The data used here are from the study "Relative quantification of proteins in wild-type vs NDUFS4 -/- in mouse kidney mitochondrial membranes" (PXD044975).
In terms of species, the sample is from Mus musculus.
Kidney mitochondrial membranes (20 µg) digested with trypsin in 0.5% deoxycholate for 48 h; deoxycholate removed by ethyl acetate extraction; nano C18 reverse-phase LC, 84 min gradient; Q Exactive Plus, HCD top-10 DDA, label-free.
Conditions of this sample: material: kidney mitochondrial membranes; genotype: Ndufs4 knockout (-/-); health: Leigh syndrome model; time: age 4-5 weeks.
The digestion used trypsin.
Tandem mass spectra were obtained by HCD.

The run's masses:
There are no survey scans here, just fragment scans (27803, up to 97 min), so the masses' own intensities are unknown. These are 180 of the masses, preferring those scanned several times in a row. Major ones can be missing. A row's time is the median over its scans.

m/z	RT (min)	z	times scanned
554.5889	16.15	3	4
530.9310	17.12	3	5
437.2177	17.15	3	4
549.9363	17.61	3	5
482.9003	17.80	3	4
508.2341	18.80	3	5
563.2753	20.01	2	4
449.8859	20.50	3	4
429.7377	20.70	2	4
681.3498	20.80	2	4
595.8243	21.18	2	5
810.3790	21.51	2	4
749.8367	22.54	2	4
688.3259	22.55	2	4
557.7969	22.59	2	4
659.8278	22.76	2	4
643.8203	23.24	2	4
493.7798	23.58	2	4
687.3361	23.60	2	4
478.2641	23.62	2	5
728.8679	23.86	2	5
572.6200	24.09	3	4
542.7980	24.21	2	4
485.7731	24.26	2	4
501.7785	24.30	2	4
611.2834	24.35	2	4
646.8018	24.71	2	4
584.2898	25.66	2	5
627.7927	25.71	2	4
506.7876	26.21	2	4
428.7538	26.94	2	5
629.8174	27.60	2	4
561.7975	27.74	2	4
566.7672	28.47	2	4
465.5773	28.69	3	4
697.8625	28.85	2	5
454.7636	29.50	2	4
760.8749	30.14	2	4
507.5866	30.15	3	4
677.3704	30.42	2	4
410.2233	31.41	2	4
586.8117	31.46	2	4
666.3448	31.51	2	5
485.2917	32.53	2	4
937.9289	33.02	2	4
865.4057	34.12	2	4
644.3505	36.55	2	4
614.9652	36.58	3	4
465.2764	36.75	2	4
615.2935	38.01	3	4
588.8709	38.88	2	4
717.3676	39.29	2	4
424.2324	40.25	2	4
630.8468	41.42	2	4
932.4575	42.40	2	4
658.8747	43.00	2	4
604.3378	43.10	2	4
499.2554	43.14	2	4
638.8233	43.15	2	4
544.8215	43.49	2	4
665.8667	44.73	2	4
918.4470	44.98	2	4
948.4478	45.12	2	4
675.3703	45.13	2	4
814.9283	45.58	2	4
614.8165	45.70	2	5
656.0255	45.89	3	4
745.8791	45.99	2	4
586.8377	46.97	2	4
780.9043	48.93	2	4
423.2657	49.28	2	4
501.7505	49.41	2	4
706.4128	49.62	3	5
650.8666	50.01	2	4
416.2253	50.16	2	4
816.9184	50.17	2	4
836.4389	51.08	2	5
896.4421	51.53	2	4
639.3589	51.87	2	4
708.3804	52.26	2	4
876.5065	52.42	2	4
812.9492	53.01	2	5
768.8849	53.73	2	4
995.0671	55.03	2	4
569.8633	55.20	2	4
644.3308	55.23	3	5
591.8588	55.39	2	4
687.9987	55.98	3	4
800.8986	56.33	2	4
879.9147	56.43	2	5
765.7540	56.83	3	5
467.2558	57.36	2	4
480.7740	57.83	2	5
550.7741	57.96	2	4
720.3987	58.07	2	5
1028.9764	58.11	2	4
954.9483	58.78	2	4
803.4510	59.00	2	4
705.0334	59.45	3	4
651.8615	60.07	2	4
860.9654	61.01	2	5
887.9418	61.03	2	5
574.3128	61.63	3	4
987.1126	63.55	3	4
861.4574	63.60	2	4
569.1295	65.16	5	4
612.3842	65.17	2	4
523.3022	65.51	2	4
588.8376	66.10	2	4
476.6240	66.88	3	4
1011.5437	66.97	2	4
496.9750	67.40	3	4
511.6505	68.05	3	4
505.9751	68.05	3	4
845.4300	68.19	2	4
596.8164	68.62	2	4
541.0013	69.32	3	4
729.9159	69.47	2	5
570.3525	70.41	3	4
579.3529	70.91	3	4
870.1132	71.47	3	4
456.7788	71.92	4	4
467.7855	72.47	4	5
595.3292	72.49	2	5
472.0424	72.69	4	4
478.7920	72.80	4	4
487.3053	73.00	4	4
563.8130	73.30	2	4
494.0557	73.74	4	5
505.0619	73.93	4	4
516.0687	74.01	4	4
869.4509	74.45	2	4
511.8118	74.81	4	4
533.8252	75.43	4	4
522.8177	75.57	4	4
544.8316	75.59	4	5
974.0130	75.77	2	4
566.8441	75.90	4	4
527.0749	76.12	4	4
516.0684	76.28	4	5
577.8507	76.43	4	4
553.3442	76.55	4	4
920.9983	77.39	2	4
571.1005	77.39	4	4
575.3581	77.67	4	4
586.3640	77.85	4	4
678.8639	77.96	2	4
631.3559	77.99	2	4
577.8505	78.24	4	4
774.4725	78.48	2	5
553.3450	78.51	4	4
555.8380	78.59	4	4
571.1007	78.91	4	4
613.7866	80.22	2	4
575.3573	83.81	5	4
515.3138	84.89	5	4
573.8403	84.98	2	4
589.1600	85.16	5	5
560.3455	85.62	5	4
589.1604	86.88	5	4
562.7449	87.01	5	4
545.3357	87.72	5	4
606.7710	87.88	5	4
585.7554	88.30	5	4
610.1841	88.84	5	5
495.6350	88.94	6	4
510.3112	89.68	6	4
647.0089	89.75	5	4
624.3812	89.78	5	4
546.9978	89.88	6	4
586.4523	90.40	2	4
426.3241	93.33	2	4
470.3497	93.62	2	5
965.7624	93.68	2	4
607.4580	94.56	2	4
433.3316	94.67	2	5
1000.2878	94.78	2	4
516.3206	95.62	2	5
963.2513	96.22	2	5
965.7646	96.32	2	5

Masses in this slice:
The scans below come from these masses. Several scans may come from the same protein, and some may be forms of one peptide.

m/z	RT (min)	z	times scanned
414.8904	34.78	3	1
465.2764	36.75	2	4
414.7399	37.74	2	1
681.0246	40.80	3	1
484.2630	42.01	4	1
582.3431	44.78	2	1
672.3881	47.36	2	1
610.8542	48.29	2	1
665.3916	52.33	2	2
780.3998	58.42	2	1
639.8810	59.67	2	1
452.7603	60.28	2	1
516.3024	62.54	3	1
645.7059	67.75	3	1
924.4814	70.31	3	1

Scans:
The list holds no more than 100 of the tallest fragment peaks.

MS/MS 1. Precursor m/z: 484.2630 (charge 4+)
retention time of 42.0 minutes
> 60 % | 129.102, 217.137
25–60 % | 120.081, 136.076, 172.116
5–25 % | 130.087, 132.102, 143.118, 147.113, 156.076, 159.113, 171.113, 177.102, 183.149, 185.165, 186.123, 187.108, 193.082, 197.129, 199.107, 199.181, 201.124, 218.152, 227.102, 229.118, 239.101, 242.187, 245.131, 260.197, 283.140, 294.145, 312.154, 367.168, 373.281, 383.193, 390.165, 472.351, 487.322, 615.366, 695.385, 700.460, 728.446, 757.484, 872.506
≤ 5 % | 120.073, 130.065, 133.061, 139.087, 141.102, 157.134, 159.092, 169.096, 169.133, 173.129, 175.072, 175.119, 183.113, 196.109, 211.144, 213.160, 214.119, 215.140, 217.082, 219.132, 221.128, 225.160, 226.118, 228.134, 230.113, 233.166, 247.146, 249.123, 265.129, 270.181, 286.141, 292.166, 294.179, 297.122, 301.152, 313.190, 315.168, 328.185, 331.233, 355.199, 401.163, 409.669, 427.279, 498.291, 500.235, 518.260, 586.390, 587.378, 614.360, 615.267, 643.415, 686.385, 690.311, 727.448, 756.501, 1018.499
Suggested sequence: MIDGKPEYKN[Deamidated]GLDVLLK [probable]
Assignments:
y1-H2O 129.10
y1-NH3 130.09
immonium Y 136.08
y1 147.11
a2 217.14
y2-H2O 242.19
b2 245.13
y2 260.20
internal IDG 286.14
internal DGK 301.15
internal LDV 328.19
internal KPE 355.20
y3 373.28
internal PEY 390.17
y4 472.35
internal KPEY 518.26
y5 587.38
y12-H2O^2 686.39
internal PEYKN[Deamidated]G 690.31
y12^2 695.39
y6 700.46
y7 757.48
y8 872.51

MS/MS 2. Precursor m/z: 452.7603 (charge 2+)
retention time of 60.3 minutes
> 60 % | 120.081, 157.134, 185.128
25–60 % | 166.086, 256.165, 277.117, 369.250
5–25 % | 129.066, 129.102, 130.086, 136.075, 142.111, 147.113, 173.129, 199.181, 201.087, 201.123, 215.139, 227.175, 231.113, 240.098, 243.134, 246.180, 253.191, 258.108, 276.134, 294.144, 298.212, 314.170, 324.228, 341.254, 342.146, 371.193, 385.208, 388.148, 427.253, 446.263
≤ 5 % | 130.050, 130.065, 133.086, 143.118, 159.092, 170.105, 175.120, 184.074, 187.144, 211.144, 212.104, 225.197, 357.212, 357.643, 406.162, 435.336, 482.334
Suggested sequence: AIALLEQF [confident]
Assignments:
immonium F 120.08
a2 157.13
y1 166.09
b2 185.13
internal LL-CO 199.18
internal LE-CO 215.14
internal LL 227.18
internal EQ-H2O 240.10
internal LE 243.13
b3 256.17
internal EQ 258.11
y2-H2O 276.13
y2-NH3 277.12
y2 294.14
internal IAL 298.21
a4 341.25
b4 369.25
internal LEQ 371.19
y3-NH3 406.16
internal ALLE 427.25
b5 482.33

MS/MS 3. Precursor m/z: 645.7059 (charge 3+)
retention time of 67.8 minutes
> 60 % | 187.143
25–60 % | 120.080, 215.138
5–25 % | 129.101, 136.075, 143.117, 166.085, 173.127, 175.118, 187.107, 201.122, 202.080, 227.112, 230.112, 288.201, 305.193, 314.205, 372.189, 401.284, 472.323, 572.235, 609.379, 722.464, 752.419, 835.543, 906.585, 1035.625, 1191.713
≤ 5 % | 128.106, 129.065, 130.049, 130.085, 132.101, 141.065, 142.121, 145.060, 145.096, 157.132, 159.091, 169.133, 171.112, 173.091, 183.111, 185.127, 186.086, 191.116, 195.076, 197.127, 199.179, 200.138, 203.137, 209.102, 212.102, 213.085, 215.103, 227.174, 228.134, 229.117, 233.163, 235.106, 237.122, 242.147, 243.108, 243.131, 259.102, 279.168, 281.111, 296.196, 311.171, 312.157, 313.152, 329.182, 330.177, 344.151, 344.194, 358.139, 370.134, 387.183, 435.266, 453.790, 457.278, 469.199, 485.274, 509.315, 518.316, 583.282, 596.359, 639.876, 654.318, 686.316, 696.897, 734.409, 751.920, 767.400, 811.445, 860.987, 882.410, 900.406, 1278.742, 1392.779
Suggested sequence: TLVTQNSGVEALIHAILR [confident]
Assignments:
internal SG 145.06
internal AL-CO 157.13
internal VT-CO 173.13
y1 175.12
internal VT-H2O 183.11
internal AL 185.13
a2 187.14
b2-H2O 197.13
internal LI-CO 199.18
internal VT 201.12
internal NS 202.08
internal HA 209.10
internal TQ-H2O 212.10
b2 215.14
internal LI 227.17
internal VE 229.12
internal TQ 230.11
internal QN 243.11
internal NSG 259.10
y2 288.20
b3-H2O 296.20
y5^2 305.19
internal VTQ-H2O 311.17
b3 314.21
internal VTQ 329.18
internal TQN 344.15
y3 401.28
internal ALIH 435.27
y8^2 453.79
y4 472.32
y9-H2O^2 509.32
y9^2 518.32
y11^2 596.36
y5 609.38
y12^2 639.88
y13^2 696.90
y6 722.46
y14-H2O^2 751.92
y14-NH3^2 752.42
y15^2 811.45
y7 835.54
y16^2 860.99
y8 906.59
y9 1035.63
y11 1191.71
y12 1278.74
y13 1392.78

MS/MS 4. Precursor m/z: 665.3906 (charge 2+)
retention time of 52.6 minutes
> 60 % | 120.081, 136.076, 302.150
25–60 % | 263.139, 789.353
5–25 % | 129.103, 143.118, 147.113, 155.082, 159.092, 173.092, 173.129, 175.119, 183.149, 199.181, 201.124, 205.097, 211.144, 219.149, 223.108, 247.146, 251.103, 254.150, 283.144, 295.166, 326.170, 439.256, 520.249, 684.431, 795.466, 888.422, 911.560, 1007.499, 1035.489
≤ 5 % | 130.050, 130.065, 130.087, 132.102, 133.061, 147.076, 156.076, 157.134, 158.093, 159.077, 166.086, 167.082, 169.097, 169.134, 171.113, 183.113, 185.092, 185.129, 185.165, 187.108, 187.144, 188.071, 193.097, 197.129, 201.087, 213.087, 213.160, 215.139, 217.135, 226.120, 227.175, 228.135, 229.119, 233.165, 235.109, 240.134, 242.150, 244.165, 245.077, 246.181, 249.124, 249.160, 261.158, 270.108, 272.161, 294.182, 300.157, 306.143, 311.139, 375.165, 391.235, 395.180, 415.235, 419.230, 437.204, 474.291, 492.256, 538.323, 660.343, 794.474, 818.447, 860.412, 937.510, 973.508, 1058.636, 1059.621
Suggested sequence: ATVFVQPLDLVK [likely]
Assignments:
immonium F 120.08
y1-H2O 129.10
y1-NH3 130.09
y1 147.11
b2-H2O 155.08
b2 173.09
a3 244.17
y2 246.18
b3-H2O 254.15
b3 272.16
a4 391.24
b4 419.23
y4 474.29
y6 684.43
y7-H2O 794.47
y7-NH3 795.47
y8 911.56
y9 1058.64

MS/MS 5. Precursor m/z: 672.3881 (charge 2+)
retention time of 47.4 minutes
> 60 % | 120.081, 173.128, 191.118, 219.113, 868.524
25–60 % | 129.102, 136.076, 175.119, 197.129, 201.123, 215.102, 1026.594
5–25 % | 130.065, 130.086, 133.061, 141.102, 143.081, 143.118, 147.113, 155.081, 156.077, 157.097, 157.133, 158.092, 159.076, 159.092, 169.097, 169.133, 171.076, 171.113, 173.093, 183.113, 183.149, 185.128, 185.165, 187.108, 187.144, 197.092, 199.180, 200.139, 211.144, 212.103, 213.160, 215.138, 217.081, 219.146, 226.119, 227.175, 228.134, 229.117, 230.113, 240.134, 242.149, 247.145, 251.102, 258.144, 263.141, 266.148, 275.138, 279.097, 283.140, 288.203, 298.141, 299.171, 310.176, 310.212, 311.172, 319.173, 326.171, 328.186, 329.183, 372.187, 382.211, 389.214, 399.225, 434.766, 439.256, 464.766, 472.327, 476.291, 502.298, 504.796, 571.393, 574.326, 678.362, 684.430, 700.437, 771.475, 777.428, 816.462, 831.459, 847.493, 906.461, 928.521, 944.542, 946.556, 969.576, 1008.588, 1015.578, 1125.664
Suggested sequence: AFVGTPAEVALIR [confident]
Assignments:
immonium F 120.08
y1-NH3 158.09
y1 175.12
a2 191.12
b2 219.11
internal VGT-H2O 240.13
internal VGT 258.14
y2 288.20
internal PAE 298.14
y8^2 434.77
y4 472.33
y10-H2O^2 504.80
y5 571.39
y6 700.44
y7 771.48
y8 868.52
y9 969.58
y10-H2O 1008.59
y10 1026.59
y11 1125.66

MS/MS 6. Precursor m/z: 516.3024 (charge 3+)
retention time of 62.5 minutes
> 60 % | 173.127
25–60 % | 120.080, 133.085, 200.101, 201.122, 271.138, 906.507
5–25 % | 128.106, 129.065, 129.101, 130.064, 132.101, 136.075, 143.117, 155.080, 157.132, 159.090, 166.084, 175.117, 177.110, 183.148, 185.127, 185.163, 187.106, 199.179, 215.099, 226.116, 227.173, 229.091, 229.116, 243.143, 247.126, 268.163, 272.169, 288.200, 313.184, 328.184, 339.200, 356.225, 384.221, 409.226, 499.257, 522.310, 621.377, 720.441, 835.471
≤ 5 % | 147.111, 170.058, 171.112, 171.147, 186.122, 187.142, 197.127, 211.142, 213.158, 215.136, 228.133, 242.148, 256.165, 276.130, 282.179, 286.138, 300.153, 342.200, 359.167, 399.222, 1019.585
Suggested sequence: TVVDLLADVVLHPR [confident]
Assignments:
a2 173.13
y1 175.12
b2 201.12
y2 272.17
b3-H2O 282.18
internal ADV 286.14
internal LAD 300.15
internal VDL 328.18
internal DLL 342.20
internal LADV 399.22
y3 409.23
y4 522.31
y5 621.38
y6 720.44
y7 835.47
y8 906.51
y9 1019.59

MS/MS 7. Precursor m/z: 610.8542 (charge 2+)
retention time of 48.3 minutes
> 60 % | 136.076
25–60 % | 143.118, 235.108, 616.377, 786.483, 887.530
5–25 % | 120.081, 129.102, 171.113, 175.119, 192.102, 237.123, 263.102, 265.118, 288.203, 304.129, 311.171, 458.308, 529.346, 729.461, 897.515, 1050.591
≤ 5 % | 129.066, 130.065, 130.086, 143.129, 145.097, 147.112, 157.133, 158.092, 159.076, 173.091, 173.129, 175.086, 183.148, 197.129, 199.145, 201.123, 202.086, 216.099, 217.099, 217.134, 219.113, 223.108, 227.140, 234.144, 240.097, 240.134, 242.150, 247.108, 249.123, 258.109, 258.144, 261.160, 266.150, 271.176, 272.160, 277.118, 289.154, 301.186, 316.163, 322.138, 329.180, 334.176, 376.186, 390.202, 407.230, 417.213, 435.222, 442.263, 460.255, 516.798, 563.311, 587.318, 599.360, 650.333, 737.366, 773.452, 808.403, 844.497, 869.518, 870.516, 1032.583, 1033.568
Suggested sequence: GIYTGLSAGLLR [confident]
Assignments:
internal AG 129.07
immonium Y 136.08
a2 143.12
y1-NH3 158.09
internal TG 159.08
b2 171.11
internal LS-CO 173.13
y1 175.12
internal LS 201.12
internal SAG 216.10
internal YT-CO 237.12
internal GLS-H2O 240.13
internal AGL 242.15
internal YT-H2O 247.11
internal GLS 258.14
internal YT 265.12
y2-NH3 271.18
internal TGL 272.16
y2 288.20
internal YTG-H2O 304.13
b3-H2O 316.16
internal YTG 322.14
internal GLSA 329.18
b3 334.18
a4 407.23
b4-H2O 417.21
b4 435.22
y4 458.31
y10-H2O^2 516.80
y5 529.35
b6-H2O 587.32
y6 616.38
y7 729.46
y8 786.48
y9-H2O 869.52
y9 887.53
y10-H2O 1032.58
y10-NH3 1033.57
y10 1050.59

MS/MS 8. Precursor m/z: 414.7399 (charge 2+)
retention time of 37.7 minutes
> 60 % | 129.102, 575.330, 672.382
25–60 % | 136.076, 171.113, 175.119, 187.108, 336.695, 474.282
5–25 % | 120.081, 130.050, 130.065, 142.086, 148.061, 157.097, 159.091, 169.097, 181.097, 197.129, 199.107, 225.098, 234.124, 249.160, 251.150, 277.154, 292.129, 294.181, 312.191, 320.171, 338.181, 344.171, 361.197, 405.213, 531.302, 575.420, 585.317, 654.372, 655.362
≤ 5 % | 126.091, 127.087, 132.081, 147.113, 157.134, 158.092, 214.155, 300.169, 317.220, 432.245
Suggested sequence: GVPTLWR [confident]
Assignments:
a2 129.10
b2 157.10
y1-NH3 158.09
immonium W 159.09
internal PT-CO 171.11
y1 175.12
internal PT-H2O 181.10
internal VP 197.13
internal PT 199.11
internal PTL-H2O 294.18
internal LW 300.17
internal PTL 312.19
y5^2 336.70
y2-NH3 344.17
y2 361.20
y3 474.28
y4 575.33
y5 672.38

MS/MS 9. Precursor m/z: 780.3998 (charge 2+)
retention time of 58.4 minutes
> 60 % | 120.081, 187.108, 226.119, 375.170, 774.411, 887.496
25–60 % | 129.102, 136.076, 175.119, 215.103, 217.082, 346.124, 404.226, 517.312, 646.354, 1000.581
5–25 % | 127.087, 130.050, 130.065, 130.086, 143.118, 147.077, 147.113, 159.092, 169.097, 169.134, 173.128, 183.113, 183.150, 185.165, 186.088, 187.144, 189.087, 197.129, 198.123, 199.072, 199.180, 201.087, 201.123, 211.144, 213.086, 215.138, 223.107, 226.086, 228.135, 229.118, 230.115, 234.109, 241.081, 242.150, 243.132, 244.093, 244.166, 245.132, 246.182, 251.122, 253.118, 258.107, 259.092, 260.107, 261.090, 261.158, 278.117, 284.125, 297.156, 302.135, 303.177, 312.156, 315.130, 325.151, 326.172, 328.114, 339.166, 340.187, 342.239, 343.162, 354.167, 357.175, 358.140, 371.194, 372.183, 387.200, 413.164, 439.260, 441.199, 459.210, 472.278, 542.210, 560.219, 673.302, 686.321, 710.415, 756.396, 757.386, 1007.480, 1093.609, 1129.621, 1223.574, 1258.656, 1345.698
Suggested sequence: DVSEELIQEITQR [confident]
Assignments:
y1 175.12
a2 187.11
b2 215.10
b3-H2O 284.13
b3 302.14
y2 303.18
internal SEE-H2O 328.11
internal SEE 346.12
internal IQE 371.19
y3-NH3 387.20
y3 404.23
b4-H2O 413.16
internal SEEL 459.21
y4 517.31
b5-H2O 542.21
b5 560.22
y5 646.35
b6 673.30
y6-H2O 756.40
y6-NH3 757.39
y6 774.41
y7 887.50
y8 1000.58
y9 1129.62
y10 1258.66
y11 1345.70

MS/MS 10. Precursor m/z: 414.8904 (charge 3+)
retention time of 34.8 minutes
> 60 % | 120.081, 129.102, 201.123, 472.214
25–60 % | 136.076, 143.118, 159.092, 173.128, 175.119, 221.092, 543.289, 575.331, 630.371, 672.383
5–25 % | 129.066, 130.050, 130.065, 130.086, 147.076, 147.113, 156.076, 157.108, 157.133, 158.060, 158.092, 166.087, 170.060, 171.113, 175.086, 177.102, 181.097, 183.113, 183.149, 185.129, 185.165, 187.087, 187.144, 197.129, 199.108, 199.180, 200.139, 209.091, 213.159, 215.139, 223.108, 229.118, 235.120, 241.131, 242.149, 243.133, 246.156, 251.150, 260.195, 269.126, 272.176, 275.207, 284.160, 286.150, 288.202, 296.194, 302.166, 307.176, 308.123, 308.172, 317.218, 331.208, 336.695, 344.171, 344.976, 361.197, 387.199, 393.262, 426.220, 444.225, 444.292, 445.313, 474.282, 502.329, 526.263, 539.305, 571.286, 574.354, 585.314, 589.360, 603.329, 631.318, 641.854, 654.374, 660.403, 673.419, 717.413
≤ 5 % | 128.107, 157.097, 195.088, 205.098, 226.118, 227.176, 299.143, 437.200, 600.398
Against scan 8, the neutral mass is about 414.18 Da heavier. The peaks in common include scan 8's y1, y2, y3, y4, y5 and y5^2. Moved by the same mass: scan 8's b2 to 571.29 (b5 here).
Suggested sequence: REEGVPTLWR [confident]
Assignments:
y1-H2O 157.11
y1-NH3 158.09
immonium W 159.09
y1 175.12
b2-NH3 269.13
b2 286.15
y5^2 336.70
y2-NH3 344.17
y2 361.20
a3 387.20
b4 472.21
y3 474.28
b9-NH3^2 526.26
a5 543.29
b5 571.29
y4 575.33
y5-H2O 654.37
y5 672.38

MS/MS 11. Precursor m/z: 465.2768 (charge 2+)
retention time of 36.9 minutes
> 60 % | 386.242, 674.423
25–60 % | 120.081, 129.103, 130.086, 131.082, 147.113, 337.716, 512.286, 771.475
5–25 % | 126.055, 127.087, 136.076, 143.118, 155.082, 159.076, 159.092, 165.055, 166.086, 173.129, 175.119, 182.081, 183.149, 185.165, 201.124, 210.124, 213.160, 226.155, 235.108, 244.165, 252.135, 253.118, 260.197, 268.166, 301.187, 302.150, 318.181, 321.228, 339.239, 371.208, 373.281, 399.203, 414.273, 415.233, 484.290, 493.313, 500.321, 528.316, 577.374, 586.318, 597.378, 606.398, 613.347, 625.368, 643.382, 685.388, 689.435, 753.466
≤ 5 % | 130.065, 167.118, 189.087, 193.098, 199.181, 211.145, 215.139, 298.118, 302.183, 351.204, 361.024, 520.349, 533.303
Suggested sequence: GTPPGFLLK [confident]
Assignments:
immonium F 120.08
internal PG-CO 127.09
y1-H2O 129.10
y1-NH3 130.09
a2 131.08
y1 147.11
internal PG 155.08
b2 159.08
internal PPG 252.14
y2 260.20
internal PGF 302.15
internal GFL 318.18
y6^2 337.72
y3 373.28
y7^2 386.24
internal PPGF 399.20
internal PGFL 415.23
internal PPGFL 512.29
y4 520.35
internal PGFLL 528.32
y5 577.37
internal PPGFLL 625.37
y6 674.42
y7 771.48

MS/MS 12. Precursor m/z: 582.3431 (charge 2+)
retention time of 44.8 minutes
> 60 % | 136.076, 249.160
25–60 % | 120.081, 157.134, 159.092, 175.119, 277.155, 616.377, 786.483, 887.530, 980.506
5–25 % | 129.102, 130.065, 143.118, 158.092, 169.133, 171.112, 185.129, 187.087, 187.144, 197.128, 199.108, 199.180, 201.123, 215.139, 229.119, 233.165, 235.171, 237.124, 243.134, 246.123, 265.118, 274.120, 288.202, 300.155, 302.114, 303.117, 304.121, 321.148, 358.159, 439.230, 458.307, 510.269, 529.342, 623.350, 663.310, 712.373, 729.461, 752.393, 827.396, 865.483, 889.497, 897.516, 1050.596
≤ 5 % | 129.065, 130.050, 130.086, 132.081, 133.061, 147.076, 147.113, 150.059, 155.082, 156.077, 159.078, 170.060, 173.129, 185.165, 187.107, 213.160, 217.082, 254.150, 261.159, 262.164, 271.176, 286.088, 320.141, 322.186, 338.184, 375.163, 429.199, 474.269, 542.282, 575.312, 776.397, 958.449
Against scan 7, the neutral mass is about 57.02 Da lighter. Recurring here: that scan's y2, y4, y5, y6, y7, y8, y9 and y10. Shifted by that mass: that scan's b3 to 277.16 (b2 here).
Suggested sequence: IYTGLSAGLLR [confident]
Assignments:
immonium Y 136.08
y1-NH3 158.09
y1 175.12
a2 249.16
y2-NH3 271.18
b2 277.16
y2 288.20
y4 458.31
y5 529.34
y6 616.38
y7 729.46
y8 786.48
y9 887.53
y10 1050.60

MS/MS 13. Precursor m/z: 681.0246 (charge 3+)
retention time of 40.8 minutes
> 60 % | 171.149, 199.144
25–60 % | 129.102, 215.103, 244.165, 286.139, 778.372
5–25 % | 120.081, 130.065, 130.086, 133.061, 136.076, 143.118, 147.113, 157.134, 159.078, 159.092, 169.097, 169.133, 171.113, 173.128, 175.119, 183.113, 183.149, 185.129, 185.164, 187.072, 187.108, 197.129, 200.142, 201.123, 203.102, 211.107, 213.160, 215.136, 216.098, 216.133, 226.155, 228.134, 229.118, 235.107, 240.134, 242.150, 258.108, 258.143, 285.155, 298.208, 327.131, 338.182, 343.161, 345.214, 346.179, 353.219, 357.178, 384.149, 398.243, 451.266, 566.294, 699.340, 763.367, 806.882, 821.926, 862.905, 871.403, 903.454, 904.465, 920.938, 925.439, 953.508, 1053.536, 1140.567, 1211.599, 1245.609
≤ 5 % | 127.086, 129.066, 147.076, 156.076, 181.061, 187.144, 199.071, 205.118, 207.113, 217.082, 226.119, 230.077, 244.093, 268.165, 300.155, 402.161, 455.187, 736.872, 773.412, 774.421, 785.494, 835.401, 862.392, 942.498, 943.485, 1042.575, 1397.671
Suggested sequence: VDALGLNIYEHDDKLTPK [confident]
Assignments:
y1-H2O 129.10
y1-NH3 130.09
immonium Y 136.08
y1 147.11
a2 187.11
b2 215.10
y2-H2O 226.16
y2 244.17
a3 258.14
b3 286.14
y3 345.21
y12^2 736.87
y14^2 821.93
b9-NH3 942.50
y8 953.51
y10 1245.61

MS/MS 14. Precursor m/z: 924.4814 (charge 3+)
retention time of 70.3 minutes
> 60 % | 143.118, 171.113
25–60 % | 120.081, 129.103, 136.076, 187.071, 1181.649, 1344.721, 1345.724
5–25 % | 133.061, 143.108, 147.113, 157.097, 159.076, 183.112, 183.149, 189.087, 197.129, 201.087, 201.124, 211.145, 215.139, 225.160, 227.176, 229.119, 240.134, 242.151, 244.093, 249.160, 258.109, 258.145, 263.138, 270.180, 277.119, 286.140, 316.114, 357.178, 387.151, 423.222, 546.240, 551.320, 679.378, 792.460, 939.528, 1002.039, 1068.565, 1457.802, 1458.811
Suggested sequence: AVVGEEALTSEDLLYLEFLQKFEK [confident]
Assignments:
immonium F 120.08
y1-H2O 129.10
immonium Y 136.08
a2 143.12
y1 147.11
internal VG 157.10
internal GE-CO 159.08
b2 171.11
internal GE 187.07
internal TS 189.09
internal LT-H2O 197.13
internal EA 201.09
internal DL-CO 201.12
internal LT 215.14
internal LL 227.18
internal DL 229.12
internal LQ 242.15
y2-H2O 258.15
b3 270.18
internal EF 277.12
internal VGE 286.14
internal GEE 316.11
internal GEEA 387.15
y3 423.22
y4 551.32
y5 679.38
y6 792.46
y7 939.53
y8 1068.57
y9 1181.65
y10 1344.72
y10 iso1 1345.72
y11 1457.80
y11 iso1 1458.81

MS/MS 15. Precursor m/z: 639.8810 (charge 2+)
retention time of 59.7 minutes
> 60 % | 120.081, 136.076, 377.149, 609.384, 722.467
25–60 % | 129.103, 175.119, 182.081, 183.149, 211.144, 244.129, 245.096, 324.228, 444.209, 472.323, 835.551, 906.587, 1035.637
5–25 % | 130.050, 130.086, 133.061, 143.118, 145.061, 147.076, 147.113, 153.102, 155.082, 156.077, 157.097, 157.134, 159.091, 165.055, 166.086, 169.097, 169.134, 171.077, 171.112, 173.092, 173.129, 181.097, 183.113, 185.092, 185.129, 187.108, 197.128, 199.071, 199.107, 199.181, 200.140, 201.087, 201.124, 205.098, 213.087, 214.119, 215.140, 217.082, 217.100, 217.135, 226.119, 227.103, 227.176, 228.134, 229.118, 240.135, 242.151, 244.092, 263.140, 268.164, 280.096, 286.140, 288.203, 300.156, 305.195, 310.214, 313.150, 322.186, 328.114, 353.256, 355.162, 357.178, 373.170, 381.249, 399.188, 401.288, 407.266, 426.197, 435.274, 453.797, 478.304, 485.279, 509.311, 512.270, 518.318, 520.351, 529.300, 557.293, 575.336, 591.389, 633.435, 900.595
Against scan 3, this peptide measures about 656.35 Da lighter. The peaks in common include that scan's y4, y5, y6, y7, y8, y8^2, y9 and y9^2.
Suggested sequence: SGVEALIHAILR [confident]
Assignments:
b2 145.06
y1 175.12
b3-H2O 226.12
b3 244.13
internal GVE 286.14
y2 288.20
internal VEA 300.16
internal IHA 322.19
b4-H2O 355.16
internal GVEA 357.18
b4 373.17
y3 401.29
b5-H2O 426.20
internal ALIH 435.27
b5 444.21
y8^2 453.80
y4 472.32
y9-H2O^2 509.31
y9^2 518.32
a6 529.30
b6 557.29
y5 609.38
y6 722.47
y7 835.55
y8 906.59
y9 1035.64

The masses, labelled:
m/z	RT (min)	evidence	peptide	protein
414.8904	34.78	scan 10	REEGVPTLWR	Slc25a11
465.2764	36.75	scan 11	GTPPGFLLK	Slc25a11
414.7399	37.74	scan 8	GVPTLWR	Slc25a11
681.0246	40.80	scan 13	VDALGLNIYEHDDKLTPK	Rdx
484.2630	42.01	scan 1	MIDGKPEYKN[Deamidated]GLDVLLK	Slc25a11
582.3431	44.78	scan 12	IYTGLSAGLLR	Slc25a11
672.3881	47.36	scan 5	AFVGTPAEVALIR	Slc25a11
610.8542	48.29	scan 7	GIYTGLSAGLLR	Slc25a11
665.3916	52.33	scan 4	ATVFVQPLDLVK (uncertain)	Slc25a11, if the peptide is right
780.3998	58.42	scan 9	DVSEELIQEITQR	Rdx
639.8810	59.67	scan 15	SGVEALIHAILR	Jup
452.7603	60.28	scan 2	AIALLEQF	Ces1f
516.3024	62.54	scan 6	TVVDLLADVVLHPR	Pmpca
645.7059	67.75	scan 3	TLVTQNSGVEALIHAILR	Jup
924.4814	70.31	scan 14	AVVGEEALTSEDLLYLEFLQKFEK	Atp6v1b1

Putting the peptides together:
- Scans 1, 5, 7, 8, 10, 11 and 12: 7 peptides of Mitochondrial 2-oxoglutarate/malate carrier protein (Slc25a11, Q9CR62). These scans cover residues 79-90, 114-122, 134-146, 173-182 and 252-268 of its 314 residues. Scan 4 may belong here too.
- Scans 3 and 15: 2 peptides of Junction plakoglobin (Jup, Q02257). These scans cover residues 427-444 of its 745 residues.
- Scans 9 and 13: 2 peptides of Radixin (Rdx, P26043). These scans cover residues 88-100 and 220-237 of its 583 residues.